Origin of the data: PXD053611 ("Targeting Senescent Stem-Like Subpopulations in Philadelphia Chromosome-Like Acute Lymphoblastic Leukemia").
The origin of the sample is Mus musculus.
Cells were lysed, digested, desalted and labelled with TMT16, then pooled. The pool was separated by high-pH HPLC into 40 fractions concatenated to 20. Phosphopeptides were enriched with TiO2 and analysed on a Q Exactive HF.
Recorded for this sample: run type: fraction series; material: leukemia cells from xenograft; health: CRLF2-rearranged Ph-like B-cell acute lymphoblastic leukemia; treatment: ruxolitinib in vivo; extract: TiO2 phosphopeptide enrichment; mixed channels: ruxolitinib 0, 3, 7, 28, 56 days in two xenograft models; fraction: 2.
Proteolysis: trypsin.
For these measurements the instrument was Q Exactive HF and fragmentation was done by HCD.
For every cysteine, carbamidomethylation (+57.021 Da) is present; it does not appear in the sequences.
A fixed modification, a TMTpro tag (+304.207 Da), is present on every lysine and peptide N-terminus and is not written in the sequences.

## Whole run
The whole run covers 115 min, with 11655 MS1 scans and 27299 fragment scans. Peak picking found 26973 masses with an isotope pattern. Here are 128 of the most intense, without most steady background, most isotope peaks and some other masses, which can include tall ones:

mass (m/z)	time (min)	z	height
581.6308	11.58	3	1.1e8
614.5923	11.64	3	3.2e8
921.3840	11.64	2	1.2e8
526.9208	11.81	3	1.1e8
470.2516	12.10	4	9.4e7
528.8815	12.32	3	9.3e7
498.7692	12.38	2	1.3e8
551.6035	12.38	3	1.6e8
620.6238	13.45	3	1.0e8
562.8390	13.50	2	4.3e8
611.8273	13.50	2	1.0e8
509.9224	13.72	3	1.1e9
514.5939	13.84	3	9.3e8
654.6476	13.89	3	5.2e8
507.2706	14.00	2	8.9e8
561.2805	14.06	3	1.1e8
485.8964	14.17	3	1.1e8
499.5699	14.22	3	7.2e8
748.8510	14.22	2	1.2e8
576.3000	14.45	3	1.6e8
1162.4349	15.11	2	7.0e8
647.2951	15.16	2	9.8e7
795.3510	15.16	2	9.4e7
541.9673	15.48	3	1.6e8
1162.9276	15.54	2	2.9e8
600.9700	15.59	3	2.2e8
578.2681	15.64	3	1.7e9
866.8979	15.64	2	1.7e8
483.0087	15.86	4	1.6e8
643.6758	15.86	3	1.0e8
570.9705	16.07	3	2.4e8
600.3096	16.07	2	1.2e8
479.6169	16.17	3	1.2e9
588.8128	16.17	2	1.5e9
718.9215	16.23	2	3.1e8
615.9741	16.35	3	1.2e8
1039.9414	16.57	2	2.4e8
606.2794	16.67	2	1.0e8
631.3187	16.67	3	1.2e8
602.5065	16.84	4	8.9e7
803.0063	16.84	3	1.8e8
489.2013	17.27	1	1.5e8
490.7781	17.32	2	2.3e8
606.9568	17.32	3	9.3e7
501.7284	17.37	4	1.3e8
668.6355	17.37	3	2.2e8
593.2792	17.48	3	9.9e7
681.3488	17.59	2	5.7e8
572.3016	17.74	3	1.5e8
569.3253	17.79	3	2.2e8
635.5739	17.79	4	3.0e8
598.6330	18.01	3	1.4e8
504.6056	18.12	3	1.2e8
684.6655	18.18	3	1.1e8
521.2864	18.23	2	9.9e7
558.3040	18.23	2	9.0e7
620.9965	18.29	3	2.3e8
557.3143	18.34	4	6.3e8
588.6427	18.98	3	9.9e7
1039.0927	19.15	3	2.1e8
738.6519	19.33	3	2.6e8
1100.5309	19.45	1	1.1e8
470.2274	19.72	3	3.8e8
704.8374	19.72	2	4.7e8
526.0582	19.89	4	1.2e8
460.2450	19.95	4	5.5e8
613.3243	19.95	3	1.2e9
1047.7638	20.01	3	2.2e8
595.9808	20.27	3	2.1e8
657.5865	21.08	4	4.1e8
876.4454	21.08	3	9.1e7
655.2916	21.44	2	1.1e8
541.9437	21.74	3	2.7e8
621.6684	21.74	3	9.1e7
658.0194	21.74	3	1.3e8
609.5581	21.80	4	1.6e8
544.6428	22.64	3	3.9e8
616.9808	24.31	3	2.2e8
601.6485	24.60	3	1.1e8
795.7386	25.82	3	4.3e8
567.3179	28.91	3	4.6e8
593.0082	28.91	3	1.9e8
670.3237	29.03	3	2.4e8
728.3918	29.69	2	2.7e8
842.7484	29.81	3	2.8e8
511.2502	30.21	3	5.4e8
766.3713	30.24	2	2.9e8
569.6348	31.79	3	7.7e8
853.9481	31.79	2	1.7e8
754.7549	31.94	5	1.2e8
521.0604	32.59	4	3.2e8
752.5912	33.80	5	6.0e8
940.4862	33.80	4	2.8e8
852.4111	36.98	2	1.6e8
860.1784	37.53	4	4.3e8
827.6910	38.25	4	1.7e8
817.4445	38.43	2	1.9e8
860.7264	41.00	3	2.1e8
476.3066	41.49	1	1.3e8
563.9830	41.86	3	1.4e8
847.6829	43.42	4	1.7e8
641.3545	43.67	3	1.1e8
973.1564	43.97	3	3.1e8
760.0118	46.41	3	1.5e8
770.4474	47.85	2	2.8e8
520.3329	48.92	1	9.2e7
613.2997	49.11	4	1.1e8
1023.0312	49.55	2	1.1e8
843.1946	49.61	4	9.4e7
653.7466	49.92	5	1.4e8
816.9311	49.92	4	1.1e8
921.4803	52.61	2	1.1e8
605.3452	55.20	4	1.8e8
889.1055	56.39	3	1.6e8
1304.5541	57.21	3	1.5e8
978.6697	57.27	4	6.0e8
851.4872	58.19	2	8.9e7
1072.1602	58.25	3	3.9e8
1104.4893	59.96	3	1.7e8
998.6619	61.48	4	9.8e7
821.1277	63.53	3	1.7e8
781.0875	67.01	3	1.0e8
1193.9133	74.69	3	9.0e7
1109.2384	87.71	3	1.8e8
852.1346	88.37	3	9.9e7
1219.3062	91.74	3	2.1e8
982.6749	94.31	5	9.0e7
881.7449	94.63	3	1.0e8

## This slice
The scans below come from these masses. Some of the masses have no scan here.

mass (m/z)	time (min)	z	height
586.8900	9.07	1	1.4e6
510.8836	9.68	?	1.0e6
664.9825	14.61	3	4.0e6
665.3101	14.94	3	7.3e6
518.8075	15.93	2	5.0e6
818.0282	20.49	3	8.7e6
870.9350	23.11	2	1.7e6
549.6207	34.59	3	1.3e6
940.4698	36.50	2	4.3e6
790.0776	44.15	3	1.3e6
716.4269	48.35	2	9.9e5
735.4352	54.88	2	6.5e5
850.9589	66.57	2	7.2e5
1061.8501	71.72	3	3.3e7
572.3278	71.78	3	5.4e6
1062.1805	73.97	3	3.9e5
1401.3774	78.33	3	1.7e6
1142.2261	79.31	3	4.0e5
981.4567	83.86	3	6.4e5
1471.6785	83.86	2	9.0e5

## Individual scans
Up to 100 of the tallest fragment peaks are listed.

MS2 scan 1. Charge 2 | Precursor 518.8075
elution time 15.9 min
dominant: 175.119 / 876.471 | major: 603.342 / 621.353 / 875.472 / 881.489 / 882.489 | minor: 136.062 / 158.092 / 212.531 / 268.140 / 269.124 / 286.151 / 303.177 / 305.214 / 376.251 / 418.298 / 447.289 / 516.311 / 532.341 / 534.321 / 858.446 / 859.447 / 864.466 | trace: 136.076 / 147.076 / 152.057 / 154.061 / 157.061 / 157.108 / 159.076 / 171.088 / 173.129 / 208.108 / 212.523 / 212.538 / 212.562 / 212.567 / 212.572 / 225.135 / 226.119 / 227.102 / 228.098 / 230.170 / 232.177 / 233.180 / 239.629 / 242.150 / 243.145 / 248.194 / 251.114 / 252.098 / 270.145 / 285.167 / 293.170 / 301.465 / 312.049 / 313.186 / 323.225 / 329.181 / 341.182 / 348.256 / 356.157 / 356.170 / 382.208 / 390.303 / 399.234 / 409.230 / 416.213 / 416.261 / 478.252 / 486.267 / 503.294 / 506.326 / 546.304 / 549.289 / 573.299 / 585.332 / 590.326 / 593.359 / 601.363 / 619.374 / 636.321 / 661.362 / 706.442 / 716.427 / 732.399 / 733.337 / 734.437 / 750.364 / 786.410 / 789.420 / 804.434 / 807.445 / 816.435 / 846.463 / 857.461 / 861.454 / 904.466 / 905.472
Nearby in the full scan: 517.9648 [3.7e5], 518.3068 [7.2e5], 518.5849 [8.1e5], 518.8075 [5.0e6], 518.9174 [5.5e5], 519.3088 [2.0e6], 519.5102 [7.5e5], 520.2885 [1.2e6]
Candidates, best first: {"AASSLQR": "75%"}
Peak assignments: y1 175.119 | b4 621.353 | b4-H2O 603.342 | y2-NH3 286.151 | b1 376.251 | b2 447.289 | b3 534.321 | whole tag 305.214 | y1-NH3 158.092 | b3-H2O 516.311 | y2 303.177 | a4 593.359 | y6 661.362 | y5 590.326 | b5-H2O 716.427 | a5 706.442 | a1 348.256 | y4 503.294 | b5 734.437 | y1-H2O 157.108 | y3 416.261 | y3-NH3 399.234 | y5-NH3 573.299 | y4-H2O++ 243.145 | y4-NH3 486.267 | a3 506.326 | y2-H2O 285.167 | int. SLQ 329.181 | int. SSLQ 416.213

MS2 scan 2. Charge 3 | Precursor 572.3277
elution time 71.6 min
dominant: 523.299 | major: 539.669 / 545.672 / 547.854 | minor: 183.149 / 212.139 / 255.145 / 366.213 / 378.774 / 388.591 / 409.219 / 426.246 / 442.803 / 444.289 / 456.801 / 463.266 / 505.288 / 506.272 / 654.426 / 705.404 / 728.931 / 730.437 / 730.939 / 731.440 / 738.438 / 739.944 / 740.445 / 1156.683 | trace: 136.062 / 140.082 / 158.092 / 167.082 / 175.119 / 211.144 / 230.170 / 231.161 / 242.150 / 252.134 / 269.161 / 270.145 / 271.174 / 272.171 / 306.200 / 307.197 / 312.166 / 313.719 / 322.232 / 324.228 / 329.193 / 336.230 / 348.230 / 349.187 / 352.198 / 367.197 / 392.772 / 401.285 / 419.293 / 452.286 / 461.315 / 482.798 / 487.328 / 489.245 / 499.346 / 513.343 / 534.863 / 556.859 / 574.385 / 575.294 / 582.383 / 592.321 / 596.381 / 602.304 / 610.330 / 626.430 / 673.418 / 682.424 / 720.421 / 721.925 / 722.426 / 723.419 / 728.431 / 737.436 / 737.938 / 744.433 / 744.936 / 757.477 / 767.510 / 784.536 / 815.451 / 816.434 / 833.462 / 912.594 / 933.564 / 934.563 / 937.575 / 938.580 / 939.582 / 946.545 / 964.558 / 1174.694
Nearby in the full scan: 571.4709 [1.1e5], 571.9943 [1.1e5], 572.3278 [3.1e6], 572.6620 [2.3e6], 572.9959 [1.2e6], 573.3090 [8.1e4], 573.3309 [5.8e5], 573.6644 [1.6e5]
Candidates, best first: {"RPILQLS(ph)PPGPR": "99%"}
Peak assignments: y5 523.299 | b7-H3PO4++ 547.854 | parent-H3PO4+++ 539.669 | b5++ 456.801 | y11-H3PO4 1156.683 | b3-NH3 654.426 | y2-NH3 255.145 | y7-H3PO4 705.404 | y4 426.246 | y5-NH3 506.272 | y4-NH3 409.219 | int. PI-CO 183.149 | y8-H3PO4 833.462 | b8-H3PO4++ 596.381 | y1 175.119 | b1++ 231.161 | b10-H3PO4++ 673.418 | b4-NH3 767.510 | y9-H3PO4 946.545 | b6++ 513.343 | y6-H3PO4 592.321 | y3 329.193 | b4++ 392.772 | y2 272.171 | y1-NH3 158.092 | b5 912.594 | int. PPG 252.134 | b4 784.536 | int. LQ 242.150 | b2-NH3++ 271.174 | int. PI 211.144 | y3-NH3 312.166 | b1 461.315 | int. PILQ 452.286 | b3++ 336.230 | int. PIL 324.228 | int. PPGP 349.187

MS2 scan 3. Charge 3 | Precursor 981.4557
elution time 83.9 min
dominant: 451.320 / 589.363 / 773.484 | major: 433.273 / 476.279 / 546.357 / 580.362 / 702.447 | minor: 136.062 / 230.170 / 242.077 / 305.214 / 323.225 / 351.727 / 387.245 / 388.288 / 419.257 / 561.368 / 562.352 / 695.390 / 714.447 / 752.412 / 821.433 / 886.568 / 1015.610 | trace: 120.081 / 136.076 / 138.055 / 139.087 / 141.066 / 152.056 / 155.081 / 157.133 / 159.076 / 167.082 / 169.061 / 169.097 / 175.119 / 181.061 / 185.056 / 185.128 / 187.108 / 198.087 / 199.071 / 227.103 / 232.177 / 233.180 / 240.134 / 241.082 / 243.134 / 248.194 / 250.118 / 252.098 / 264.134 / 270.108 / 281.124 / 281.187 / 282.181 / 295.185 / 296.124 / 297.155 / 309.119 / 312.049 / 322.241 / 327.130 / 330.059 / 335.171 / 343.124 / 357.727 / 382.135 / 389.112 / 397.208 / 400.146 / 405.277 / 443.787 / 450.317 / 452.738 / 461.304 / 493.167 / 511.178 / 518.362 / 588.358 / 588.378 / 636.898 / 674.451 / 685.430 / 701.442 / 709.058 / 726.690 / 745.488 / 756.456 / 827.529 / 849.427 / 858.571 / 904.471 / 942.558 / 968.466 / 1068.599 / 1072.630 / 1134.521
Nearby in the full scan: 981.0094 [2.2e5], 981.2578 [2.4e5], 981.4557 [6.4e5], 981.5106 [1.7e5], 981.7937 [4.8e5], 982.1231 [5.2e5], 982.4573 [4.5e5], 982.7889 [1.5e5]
Candidates, best first: {"NGILAIEGTGSDVDDDM(ox)S(ph)GDEK": "95%"}
Peak assignments: b5 773.484 | b3 589.363 | y1 451.320 | b4 702.447 | y2 580.362 | b2 476.279 | a3 561.368 | b6 886.568 | whole tag 305.214 | b1 419.257 | y2-H2O 562.352 | y5-H3PO4 821.433 | b7 1015.610 | y4 752.412 | y3 695.390 | int. GT 159.076 | b5-NH3 756.456 | a5 745.488 | a4 674.451 | y6-H3PO4 968.466 | int. IE 243.134 | a6 858.571 | int. LA-CO 157.133 | int. GT-H2O 141.066 | b8 1072.630 | int. LA 185.128

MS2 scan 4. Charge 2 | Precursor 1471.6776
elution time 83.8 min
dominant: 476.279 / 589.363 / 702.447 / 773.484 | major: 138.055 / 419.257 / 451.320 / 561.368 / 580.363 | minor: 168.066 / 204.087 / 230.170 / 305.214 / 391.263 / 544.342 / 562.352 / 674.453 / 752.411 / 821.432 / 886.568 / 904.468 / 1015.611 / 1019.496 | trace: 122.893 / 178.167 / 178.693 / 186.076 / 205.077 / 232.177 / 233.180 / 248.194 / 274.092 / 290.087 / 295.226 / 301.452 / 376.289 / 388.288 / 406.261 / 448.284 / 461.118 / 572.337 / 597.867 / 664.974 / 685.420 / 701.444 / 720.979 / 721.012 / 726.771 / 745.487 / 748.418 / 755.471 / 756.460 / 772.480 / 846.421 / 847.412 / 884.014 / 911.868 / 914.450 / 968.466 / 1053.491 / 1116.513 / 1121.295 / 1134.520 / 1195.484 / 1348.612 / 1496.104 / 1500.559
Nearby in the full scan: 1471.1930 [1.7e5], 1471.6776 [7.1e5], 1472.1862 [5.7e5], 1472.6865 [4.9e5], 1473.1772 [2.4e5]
Same neutral mass as scan 3, at another charge and at about the same time. Shared peaks include scan 3's b3, b4, b5, b6, b7, y1, y2 and y4.
Candidates, best first: {"NGILAIEGTGSDVDDDM(ox)S(ph)GDEK": "98%"}
Peak assignments: b3 589.363 | b4 702.447 | b5 773.484 | b2 476.279 | a3 561.368 | y1 451.320 | y2 580.363 | b1 419.257 | whole tag 305.214 | b6 886.568 | b7 1015.611 | y4 752.411 | y2-H2O 562.352 | a4 674.453 | a1 391.263 | y5-H3PO4 821.432 | b5-NH3 756.460 | y6-H3PO4 968.466 | a2 448.284 | b3-NH3 572.337 | b4-NH3 685.420 | a5 745.487 | b5-H2O 755.471

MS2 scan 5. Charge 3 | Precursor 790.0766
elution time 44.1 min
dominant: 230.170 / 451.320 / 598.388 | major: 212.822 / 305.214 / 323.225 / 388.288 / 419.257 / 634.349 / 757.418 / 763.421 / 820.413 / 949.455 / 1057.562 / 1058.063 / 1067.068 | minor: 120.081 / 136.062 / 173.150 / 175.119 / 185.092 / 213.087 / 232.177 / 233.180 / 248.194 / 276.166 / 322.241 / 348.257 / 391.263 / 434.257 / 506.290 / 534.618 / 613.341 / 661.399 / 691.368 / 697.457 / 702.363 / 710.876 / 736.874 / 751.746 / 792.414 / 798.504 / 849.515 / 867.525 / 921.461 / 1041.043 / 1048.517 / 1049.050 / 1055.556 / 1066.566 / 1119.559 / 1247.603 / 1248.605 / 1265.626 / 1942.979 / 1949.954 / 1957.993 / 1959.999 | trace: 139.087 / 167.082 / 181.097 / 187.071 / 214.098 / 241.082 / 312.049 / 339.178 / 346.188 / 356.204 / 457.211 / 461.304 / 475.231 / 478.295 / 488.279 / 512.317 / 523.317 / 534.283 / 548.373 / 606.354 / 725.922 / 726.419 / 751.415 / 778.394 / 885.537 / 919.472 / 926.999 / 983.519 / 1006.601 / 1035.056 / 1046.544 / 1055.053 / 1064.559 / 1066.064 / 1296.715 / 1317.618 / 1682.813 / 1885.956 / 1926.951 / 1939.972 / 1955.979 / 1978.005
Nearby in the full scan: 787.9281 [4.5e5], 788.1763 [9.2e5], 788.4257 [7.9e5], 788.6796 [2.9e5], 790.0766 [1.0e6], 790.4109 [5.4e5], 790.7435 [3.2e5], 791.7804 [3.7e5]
Candidates, best first: {"NSQGEEVAQRS(ph)TVFK": "99%"}
Peak assignments: y1 451.320 | y2 598.388 | b1 419.257 | whole tag 305.214 | b6 949.455 | parent-H3PO4+++ 757.418 | b5 820.413 | b3 634.349 | b2 506.290 | y4 798.504 | b11-H3PO4++ 736.874 | y3 697.457 | b7 1048.517 | b8 1119.559 | b4 691.368 | b10++ 702.363 | y5-H3PO4 867.525 | y9-H3PO4++ 661.399 | a1 391.263 | imm F 120.081 | y14 1949.954 | a5 792.414 | a6 921.461 | a2 478.295 | a3 606.354 | y10-H3PO4++ isotope 726.419 | y10-H3PO4++ 725.922 | y6-H3PO4++ 512.317 | int. AQR 356.204 | b2-H2O 488.279

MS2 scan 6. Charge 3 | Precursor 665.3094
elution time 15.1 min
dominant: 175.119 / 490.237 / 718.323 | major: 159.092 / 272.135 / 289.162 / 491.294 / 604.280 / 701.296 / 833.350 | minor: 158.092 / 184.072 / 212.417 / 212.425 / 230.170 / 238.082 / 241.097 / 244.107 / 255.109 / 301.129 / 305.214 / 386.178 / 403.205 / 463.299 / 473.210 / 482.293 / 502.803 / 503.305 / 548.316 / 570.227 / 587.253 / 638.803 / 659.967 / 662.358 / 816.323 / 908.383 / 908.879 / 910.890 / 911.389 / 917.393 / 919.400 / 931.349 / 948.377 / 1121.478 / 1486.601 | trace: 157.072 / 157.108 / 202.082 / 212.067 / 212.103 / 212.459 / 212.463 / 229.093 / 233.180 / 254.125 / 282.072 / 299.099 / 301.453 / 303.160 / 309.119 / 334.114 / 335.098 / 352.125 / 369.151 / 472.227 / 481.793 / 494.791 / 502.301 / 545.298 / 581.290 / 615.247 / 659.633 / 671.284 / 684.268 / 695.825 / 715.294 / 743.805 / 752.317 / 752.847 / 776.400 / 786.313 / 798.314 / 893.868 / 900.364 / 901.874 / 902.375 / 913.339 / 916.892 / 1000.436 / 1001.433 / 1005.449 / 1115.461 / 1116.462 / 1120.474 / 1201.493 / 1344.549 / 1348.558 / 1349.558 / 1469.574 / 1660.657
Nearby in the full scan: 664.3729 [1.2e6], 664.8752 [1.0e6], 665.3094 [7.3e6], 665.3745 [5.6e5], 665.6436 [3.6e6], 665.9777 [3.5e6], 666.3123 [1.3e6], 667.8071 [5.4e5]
Candidates, best first: {"WGNNNRDN(deam)NNSNNR": "99%"}
Peak assignments: y6 718.323 | y4 490.237 | y1 175.119 | y7 833.350 | imm W 159.092 | y2 289.162 | b1 491.294 | y5 604.280 | y6-NH3 701.296 | y2-NH3 272.135 | y8 948.377 | y1-NH3 158.092 | y3-NH3 386.178 | a1 463.299 | y5-NH3 587.253 | b3 662.358 | y3 403.205 | b2 548.316 | y7-NH3 816.323 | b8++ 638.803 | whole tag 305.214 | y13-NH3 1486.601 | y4-NH3 473.210 | parent-NH3+++ isotope 659.967 | int. NS-H2O 184.072 | y8-NH3 931.349 | b9++ 695.825 | int. NN 229.093 | y1-H2O 157.108 | b4 776.400 | b10++ 752.847 | y13++ 752.317 | b7++ 581.290 | parent-NH3+++ 659.633 | int. NS 202.082 | y10-NH3 1201.493 | y4-H2O 472.227 | y13-NH3++ 743.805 | y12-NH3++ 715.294

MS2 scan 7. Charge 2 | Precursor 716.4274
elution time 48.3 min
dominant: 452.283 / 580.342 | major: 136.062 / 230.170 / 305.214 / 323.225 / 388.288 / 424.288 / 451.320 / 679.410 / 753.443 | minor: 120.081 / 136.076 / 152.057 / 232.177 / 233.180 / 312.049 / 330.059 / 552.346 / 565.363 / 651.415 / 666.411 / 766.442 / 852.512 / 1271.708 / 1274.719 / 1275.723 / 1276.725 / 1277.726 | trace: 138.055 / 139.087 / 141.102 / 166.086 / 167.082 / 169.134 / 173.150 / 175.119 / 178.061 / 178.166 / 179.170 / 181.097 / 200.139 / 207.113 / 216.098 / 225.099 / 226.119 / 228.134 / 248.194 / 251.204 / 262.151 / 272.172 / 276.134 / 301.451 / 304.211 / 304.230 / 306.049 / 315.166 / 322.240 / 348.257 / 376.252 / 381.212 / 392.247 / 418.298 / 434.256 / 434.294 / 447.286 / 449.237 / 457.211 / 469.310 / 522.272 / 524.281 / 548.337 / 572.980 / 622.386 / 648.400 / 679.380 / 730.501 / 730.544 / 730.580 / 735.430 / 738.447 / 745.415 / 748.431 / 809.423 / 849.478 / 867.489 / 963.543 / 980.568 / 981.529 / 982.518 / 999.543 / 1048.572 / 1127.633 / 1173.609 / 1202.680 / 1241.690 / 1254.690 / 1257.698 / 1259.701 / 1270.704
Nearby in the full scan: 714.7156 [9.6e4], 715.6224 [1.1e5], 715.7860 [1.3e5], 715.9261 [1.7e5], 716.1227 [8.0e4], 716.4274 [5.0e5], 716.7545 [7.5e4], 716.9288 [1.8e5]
Candidates, best first: {"FQVSTNK": "99%"}
Peak assignments: b2 580.342 | b1 452.283 | whole tag 305.214 | y1 451.320 | a1 424.288 | y4 753.443 | b3 679.410 | y2 565.363 | y3 666.411 | b4 766.442 | a3 651.415 | a2 552.346 | imm F 120.081 | y5 852.512 | b6 981.529 | b4-H2O 748.431 | y2-NH3 548.337 | b5-H2O 849.478 | y6 980.568 | b5 867.489 | int. QV-CO 200.139 | y6-NH3 963.543 | y3-H2O 648.400 | y4-H2O 735.430 | int. TN 216.098 | a4 738.447 | int. QVS 315.166 | y1-NH3 434.294 | int. QV 228.134

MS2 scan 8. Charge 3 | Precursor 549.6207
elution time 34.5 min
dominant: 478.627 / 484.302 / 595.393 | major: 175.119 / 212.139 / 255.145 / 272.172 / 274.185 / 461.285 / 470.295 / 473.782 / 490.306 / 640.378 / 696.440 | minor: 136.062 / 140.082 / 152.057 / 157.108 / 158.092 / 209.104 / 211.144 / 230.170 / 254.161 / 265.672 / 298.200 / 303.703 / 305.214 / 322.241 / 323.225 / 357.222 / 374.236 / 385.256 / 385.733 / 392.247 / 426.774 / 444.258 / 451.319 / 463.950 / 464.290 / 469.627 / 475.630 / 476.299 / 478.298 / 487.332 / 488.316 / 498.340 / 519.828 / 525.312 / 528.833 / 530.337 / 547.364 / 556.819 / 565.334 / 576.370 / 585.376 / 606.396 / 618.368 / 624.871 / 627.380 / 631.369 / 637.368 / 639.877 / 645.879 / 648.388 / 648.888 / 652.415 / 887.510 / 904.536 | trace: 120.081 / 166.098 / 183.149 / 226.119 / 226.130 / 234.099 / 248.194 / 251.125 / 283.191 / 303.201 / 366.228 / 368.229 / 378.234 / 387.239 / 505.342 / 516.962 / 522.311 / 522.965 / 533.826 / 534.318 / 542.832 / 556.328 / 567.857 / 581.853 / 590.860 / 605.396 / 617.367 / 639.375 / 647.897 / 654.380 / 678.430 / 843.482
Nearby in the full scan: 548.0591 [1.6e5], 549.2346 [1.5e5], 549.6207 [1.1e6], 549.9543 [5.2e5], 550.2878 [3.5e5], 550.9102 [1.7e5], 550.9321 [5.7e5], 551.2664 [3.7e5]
Candidates, best first: {"S(ph)RSRT(ph)PLLPR": "60%", "SRS(ph)RT(ph)PLLPR": "30%", "S(ph)RS(ph)RTPLLPR": "10%"}
The fragments leave the site open.
Peak assignments (top candidate): y5 595.393 | y2-NH3 255.145 | y1 175.119 | y2 272.172 | y8-H3PO4++ 461.285 | b2-H3PO4++ 265.672 | whole tag 305.214 | y3 385.256 | y1-H2O 157.108 | y4 498.340 | y1-NH3 158.092 | y2-H2O 254.161 | y5++ 298.200 | b2-H3PO4 530.337 | b3-H3PO4 617.367 | y6-H3PO4 678.430 | parent-H3PO4+++ 516.962 | b4-H3PO4++ 387.239 | y3-NH3 368.229

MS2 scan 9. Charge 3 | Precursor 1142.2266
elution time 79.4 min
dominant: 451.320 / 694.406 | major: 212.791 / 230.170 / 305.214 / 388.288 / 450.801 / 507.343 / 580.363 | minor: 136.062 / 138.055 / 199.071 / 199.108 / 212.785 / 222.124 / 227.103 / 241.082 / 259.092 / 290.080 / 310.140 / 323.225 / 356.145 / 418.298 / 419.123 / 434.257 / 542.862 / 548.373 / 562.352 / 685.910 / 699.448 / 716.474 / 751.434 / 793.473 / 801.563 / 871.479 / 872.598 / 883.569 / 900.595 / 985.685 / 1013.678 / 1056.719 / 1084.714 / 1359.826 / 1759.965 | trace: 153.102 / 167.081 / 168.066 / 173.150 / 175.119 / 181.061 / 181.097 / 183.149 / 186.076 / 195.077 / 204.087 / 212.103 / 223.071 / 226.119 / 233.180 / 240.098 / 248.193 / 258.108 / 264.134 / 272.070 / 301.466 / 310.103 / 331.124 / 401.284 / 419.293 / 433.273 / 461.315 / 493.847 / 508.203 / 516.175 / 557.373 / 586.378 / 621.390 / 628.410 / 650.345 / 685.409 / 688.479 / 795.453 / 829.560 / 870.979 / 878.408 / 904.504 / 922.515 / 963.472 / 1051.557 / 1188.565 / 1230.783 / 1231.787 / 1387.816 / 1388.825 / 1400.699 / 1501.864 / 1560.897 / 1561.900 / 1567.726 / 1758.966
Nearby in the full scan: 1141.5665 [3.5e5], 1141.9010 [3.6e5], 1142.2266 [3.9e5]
Candidates, best first: {"RLAALALASSENSST(ph)PEECEEVNEK at M+2": "60%", "RLAALALASSENSS(ph)TPEECEEVNEK at M+2": "25%", "RLAALALASSENS(ph)STPEECEEVNEK at M+2": "15%"}
The fragments leave the site open.
Peak assignments (top candidate): y1 451.320 | y3 694.406 | whole tag 305.214 | y2 580.363 | b6++ 450.801 | b7++ 507.343 | b6 900.595 | y4 793.473 | int. PEE 356.145 | int. EE-H2O 241.082 | b3++ 323.225 | int. PE 227.103 | a7 985.685 | a8 1056.719 | int. EC 290.080 | b8++ 542.862 | int. PE-CO 199.108 | b7 1013.678 | b15-H3PO4 isotope 1759.965 | int. EEC 419.123 | b12++ 751.434 | b8 1084.714 | a5 801.563 | b6-NH3 883.569 | y2-H2O 562.352 | b4 716.474 | a6 872.598 | a11 1359.826 | b11-H2O++ isotope 685.910 | int. EE 259.092 | b4-NH3 699.448 | y6 1051.557 | b2-NH3 557.373 | b3-NH3 628.410 | b11 isotope 1388.825 | b9++ 586.378 | b15-H3PO4 1758.966 | b11 1387.816 | b11-H2O++ 685.409 | b1 461.315 | y5 922.515 | a4 688.479 | int. EC-H2O 272.070 | y5-H2O 904.504 | b12 1501.864 | int. SEN 331.124 | b5 829.560 | int. PEEC 516.175

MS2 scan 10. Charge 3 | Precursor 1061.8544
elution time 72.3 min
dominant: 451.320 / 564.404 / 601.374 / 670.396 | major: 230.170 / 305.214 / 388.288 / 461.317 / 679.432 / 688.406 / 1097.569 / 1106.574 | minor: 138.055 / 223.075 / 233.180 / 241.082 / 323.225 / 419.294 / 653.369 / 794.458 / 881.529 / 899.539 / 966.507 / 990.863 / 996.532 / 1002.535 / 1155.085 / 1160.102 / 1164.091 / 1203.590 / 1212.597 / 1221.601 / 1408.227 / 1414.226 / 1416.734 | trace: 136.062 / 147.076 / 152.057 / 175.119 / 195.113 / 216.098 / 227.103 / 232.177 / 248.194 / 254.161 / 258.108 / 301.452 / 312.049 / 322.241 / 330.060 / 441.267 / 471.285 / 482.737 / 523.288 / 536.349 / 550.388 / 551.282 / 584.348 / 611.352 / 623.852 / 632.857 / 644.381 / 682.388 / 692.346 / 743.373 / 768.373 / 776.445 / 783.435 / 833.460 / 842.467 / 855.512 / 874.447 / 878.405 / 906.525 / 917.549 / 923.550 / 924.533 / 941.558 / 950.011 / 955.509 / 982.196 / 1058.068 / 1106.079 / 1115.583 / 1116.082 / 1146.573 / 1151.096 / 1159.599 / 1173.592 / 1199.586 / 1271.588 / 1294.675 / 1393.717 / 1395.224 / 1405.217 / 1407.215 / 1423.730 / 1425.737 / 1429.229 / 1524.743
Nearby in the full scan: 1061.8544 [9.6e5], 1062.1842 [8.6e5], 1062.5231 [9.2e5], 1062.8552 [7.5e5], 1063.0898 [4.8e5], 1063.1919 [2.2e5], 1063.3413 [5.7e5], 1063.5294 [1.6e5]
Candidates, best first: {"RGTS(ph)PRPPEGGLGYS(ph)QLGDDDLK": "40%", "RGTS(ph)PRPPEGGLGY(ph)SQLGDDDLK": "40%"}
The fragments leave the site open.
Peak assignments (top candidate): y1 451.320 | y2 564.404 | b3-H2O 601.374 | whole tag 305.214 | b4-H3PO4 688.406 | y3 679.432 | b1 461.317 | y4 794.458 | y6 966.507 | b6-H3PO4 941.558 | y19++ 1199.586 | y4-H2O 776.445 | b6-H3PO4++ 471.285 | b4-H2O 768.373 | b9-H3PO4++ 632.857 | int. PPEGGL 551.282

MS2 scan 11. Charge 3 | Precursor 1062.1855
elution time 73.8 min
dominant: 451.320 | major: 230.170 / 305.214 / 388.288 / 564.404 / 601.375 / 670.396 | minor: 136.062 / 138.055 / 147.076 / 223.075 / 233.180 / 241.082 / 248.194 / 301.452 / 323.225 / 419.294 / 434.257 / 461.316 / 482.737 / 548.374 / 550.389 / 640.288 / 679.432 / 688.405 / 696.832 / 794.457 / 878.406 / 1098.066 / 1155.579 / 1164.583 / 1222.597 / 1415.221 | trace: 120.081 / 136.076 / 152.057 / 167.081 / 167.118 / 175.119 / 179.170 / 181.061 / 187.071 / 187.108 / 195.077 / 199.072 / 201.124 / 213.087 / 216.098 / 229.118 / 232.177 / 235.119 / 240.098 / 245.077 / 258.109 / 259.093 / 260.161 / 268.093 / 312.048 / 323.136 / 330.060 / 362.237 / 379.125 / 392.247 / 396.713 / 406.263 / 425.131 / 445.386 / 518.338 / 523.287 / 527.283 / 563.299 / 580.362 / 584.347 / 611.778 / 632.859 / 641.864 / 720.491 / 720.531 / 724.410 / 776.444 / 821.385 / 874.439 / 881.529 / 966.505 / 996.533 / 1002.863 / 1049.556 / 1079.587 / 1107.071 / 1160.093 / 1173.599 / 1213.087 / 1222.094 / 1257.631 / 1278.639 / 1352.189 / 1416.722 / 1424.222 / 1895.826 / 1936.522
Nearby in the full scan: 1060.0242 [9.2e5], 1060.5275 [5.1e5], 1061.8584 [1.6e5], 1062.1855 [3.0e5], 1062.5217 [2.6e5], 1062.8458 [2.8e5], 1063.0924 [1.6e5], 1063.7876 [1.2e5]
Candidates, best first: {"RGTSPRPPEGGLGY(ph)S(ph)QLGDDDLK at M+1": "45%", "RGTS(ph)PRPPEGGLGYS(ph)QLGDDDLK at M+1": "30%", "RGTS(ph)PRPPEGGLGY(ph)SQLGDDDLK at M+1": "5%", "RGT(ph)SPRPPEGGLGYS(ph)QLGDDDLK at M+1": "5%"}
The fragments leave the site open.
Peak assignments (top candidate): y1 451.320 | whole tag 305.214 | y2 564.404 | b3-H2O 601.375 | b4-H2O 688.405 | b1 461.316 | y4 794.457 | y3 679.432 | y7 1079.587 | b9++ 641.864 | imm Y 136.076 | y4-H2O 776.444 | b2 518.338 | b9-H2O++ 632.859 | y6 966.505

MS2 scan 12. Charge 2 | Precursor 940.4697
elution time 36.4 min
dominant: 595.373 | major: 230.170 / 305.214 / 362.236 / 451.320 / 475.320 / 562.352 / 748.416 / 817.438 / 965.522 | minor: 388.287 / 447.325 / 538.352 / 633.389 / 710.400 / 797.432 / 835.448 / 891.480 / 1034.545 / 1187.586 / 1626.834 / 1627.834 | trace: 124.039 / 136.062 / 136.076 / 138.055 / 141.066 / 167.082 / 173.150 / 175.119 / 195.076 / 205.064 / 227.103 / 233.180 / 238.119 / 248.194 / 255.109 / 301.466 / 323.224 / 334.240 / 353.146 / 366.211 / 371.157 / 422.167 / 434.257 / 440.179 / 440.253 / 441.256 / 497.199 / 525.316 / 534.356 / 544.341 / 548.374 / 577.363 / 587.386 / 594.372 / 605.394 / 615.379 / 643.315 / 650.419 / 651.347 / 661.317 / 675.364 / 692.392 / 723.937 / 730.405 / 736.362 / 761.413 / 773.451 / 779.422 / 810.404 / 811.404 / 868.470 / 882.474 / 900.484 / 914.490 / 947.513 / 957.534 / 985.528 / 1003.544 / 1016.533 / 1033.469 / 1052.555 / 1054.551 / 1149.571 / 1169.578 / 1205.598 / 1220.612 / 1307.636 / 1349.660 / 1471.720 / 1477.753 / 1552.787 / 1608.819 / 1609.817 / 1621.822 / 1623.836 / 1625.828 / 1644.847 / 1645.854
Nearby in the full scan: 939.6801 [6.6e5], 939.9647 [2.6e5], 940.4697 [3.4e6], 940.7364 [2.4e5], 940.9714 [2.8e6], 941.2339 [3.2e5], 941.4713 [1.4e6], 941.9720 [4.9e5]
Candidates, best first: {"GLSADS(ph)PASDGSK": "99%"}
Peak assignments: y3 595.373 | b6-H3PO4 817.438 | b1 362.236 | b5 748.416 | y7 965.522 | b2 475.320 | y1 451.320 | b3 562.352 | whole tag 305.214 | y5 797.432 | a2 447.325 | b4 633.389 | b10-H3PO4 1187.586 | y2 538.352 | y8-H3PO4 1034.545 | y4 710.400 | parent-H3PO4++ 891.480 | y7-H2O 947.513 | b8-H3PO4 985.528 | b3-H2O 544.341 | b4-H2O 615.379 | a4 605.394 | b7-H3PO4 914.490 | a1 334.240 | y6 868.470 | a3 534.356 | y9-H3PO4 1149.571 | y3-H2O 577.363 | y11-H3PO4 1307.636 | b5-H2O 730.405 | y5-H2O 779.422 | y10-H3PO4 1220.612 | y4-H2O 692.392 | int. PASD 371.157

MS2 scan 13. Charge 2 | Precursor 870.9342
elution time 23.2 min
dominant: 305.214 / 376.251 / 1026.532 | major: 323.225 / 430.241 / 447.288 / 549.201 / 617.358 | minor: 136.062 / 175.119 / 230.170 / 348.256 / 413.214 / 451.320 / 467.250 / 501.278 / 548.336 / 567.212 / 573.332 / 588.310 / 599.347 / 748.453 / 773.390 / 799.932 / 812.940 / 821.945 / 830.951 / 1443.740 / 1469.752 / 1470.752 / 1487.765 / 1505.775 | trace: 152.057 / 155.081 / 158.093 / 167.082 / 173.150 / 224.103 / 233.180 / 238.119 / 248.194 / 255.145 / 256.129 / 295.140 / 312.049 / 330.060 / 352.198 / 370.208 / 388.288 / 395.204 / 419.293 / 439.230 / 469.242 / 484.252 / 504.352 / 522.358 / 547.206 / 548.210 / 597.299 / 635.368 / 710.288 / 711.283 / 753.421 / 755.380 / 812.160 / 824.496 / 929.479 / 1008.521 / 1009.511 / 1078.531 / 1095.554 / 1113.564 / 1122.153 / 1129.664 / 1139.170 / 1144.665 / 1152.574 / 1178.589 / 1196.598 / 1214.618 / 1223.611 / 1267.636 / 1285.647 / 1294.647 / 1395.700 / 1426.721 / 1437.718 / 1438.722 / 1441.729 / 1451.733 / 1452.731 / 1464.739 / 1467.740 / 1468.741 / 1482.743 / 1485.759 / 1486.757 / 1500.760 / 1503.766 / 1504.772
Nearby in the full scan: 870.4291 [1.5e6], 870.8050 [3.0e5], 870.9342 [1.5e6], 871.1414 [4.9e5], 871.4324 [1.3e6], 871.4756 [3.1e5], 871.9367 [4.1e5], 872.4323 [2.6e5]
Candidates, best first: {"AATS(ph)PGVGQSAPGTR": "99%"}
Peak assignments: y11 1026.532 | b1 376.251 | whole tag 305.214 | y4 430.241 | b4-H3PO4 617.358 | b2 447.288 | y8 773.390 | a1 348.256 | y4-NH3 413.214 | y5 501.278 | parent-H3PO4++ 821.945 | y1 175.119 | y6 588.310 | b3 548.336 | y11-H2O 1008.521 | a2 419.293 | y11-NH3 1009.511 | int. SAP 256.129 | y10 929.479 | y14-H3PO4 1267.636 | y12-H3PO4 1095.554 | int. PGVGQ 439.230 | y1-NH3 158.093 | y13-H3PO4 1196.598 | int. SAP-H2O 238.119 | y5-NH3 484.252 | y8-H2O 755.380

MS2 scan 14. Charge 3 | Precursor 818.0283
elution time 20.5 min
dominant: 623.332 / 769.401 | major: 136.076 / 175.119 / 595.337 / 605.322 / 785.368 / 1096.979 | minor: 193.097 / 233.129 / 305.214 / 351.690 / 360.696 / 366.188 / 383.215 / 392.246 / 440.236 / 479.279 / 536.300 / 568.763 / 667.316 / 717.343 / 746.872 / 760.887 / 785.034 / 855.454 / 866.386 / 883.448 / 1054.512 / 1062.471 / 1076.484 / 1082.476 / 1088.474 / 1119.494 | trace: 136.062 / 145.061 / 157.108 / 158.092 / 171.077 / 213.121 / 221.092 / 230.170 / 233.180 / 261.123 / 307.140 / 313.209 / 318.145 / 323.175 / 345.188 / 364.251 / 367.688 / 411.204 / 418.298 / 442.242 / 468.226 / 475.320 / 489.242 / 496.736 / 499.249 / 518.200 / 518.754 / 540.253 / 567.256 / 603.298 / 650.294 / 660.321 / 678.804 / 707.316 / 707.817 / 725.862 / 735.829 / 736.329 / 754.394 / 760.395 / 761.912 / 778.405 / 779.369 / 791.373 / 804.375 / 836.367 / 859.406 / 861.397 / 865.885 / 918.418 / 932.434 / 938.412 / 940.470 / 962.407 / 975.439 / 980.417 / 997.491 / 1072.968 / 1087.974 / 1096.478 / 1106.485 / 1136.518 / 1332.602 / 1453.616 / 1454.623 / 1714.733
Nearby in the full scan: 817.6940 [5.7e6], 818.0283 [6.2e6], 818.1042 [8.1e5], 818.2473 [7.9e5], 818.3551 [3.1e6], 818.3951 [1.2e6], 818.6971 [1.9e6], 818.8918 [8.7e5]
Candidates, best first: {"SSGSPYGGGYGSGGGSGGYGS(ph)RR at M+1": "75%", "SSGSPYGGGYGSGGGS(ph)GGYGSRR at M+1": "20%"}
The fragments leave the site open.
Peak assignments (top candidate): b4 623.332 | imm Y 136.076 | y1 175.119 | parent-H3PO4+++ isotope 785.368 | b4-H2O 605.322 | a4 595.337 | b3 536.300 | b1 392.246 | b9 1054.512 | parent-H3PO4+++ 785.034 | b6 883.448 | b2 479.279 | y19-H3PO4++ isotope 866.386 | a6 855.454 | whole tag 305.214 | y13-H3PO4++ 568.763 | y12-H3PO4++ 540.253 | int. PYG 318.145 | b7 940.470 | b8 997.491 | y10-H3PO4++ 468.226 | y11-H3PO4++ 496.736 | y17-H3PO4++ isotope 736.329 | y19-H3PO4++ 865.885 | y14-H3PO4++ 650.294 | y16-H3PO4++ isotope 707.817 | y17-H3PO4++ 735.829 | y1-NH3 158.092 | y16-H3PO4++ 707.316 | y15-H3PO4++ 678.804 | y1-H2O 157.108 | y13-H3PO4 1136.518 | y2-H2O 313.209 | y7-H3PO4++ 367.688 | a1 364.251 | y8-H3PO4++ 411.204

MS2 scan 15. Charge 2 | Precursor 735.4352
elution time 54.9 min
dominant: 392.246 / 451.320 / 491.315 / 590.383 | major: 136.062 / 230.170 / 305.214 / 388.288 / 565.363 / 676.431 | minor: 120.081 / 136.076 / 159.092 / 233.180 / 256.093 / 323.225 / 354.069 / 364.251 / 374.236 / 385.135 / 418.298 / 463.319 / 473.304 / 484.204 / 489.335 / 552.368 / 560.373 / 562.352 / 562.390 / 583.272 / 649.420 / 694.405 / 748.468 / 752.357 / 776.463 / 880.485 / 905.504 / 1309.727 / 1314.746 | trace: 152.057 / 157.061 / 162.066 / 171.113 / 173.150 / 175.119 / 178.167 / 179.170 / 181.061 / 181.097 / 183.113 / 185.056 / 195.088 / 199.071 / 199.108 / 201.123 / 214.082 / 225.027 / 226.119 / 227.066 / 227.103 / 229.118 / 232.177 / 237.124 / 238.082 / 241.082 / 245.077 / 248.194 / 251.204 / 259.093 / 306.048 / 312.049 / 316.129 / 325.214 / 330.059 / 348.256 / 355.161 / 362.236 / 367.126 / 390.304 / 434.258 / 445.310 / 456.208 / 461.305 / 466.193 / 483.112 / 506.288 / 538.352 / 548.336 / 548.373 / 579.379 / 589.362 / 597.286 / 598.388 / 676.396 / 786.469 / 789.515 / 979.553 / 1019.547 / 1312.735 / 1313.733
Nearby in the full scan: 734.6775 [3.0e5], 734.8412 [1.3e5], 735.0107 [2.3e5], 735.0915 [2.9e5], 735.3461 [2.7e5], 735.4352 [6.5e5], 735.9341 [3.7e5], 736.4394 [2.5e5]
Candidates, best first: {"SVVWENK": "99%"}
Peak assignments: y1 451.320 | b3 590.383 | b1 392.246 | b2 491.315 | whole tag 305.214 | y2 565.363 | y3 694.405 | a2 463.319 | y4 880.485 | b2-H2O 473.304 | b4 776.463 | b5 905.504 | a1 364.251 | a3 562.390 | a4 748.468 | imm W 159.092 | y5 979.553 | b6 1019.547 | y3-H2O 676.396 | y2-NH3 548.336

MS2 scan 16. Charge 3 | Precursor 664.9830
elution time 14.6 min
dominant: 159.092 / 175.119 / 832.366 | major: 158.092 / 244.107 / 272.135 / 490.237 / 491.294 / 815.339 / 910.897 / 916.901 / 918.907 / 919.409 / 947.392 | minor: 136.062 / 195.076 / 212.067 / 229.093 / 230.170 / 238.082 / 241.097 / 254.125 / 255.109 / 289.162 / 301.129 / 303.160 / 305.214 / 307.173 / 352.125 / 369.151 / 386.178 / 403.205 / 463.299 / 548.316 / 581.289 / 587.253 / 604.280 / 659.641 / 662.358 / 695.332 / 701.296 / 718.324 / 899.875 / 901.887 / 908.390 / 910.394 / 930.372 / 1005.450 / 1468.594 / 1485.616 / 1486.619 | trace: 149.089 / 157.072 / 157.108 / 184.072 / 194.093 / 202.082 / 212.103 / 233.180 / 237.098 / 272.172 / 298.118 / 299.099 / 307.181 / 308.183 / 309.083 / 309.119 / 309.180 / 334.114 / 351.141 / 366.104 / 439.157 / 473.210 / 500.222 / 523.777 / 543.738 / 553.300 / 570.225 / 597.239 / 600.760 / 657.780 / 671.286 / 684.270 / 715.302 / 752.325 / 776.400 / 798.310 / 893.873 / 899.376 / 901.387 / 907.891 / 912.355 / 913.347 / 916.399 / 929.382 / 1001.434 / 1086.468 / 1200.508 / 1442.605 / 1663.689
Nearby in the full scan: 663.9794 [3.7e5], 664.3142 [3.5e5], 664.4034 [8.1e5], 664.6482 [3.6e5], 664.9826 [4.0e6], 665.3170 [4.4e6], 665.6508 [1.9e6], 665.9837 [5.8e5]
Relative to scan 6, this peptide measures about 0.98 Da lighter. Recurring here: scan 6's b4, b7++, y1, y2, y3, y4, y5 and y6. Shifted by that mass, divided by the ion's charge: scan 6's b9++ to 695.332, y7 to 832.366, y8 to 947.392.
Candidates, best first: {"WGNNNRDNNNSNNR": "99%"}
Peak assignments: y1 175.119 | y7 832.366 | imm W 159.092 | y4 490.237 | y7-NH3 815.339 | y2-NH3 272.135 | b1 491.294 | y1-NH3 158.092 | y8 947.392 | y5 604.280 | y3-NH3 386.178 | y2 289.162 | b3 662.358 | a1 463.299 | y3 403.205 | y5-NH3 587.253 | y6 718.324 | whole tag 305.214 | b2 548.316 | y6-NH3 701.296 | int. NN 229.093 | y13-NH3 isotope 1486.619 | y8-NH3 930.372 | y13-NH3 1485.616 | b7++ 581.289 | b9++ 695.332 | b4 776.400 | y8-H2O 929.382 | y11-NH3++ 657.780 | y1-H2O 157.108 | int. NS-H2O 184.072 | y9-NH3 1086.468 | int. NS 202.082 | int. NNRD 500.222 | y10-NH3 1200.508 | b6++ 523.777 | y4-NH3 473.210 | y10-NH3++ 600.760 | y9-NH3++ 543.738

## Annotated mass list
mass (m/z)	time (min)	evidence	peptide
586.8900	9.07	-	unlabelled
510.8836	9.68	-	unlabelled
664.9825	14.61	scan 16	WGNNNRDNNNSNNR
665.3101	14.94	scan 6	WGNNNRDN(deam)NNSNNR
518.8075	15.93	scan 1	AASSLQR (uncertain)
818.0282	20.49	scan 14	SSGSPYGGGYGSGGGSGGYGS(ph)RR at M+1 (site uncertain)
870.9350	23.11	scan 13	AATS(ph)PGVGQSAPGTR
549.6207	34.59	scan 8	S(ph)RSRT(ph)PLLPR (site uncertain)
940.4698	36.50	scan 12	GLSADS(ph)PASDGSK
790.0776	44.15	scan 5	NSQGEEVAQRS(ph)TVFK
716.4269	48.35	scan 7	FQVSTNK
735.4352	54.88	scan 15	SVVWENK
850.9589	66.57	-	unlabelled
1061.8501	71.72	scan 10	RGTS(ph)PRPPEGGLGYS(ph)QLGDDDLK (site uncertain)
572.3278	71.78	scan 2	RPILQLS(ph)PPGPR
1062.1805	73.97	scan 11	RGTSPRPPEGGLGY(ph)S(ph)QLGDDDLK at M+1 (site uncertain)
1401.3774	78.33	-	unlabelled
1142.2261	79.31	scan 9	RLAALALASSENSST(ph)PEECEEVNEK at M+2 (site uncertain)
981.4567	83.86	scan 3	NGILAIEGTGSDVDDDM(ox)S(ph)GDEK
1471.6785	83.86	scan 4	NGILAIEGTGSDVDDDM(ox)S(ph)GDEK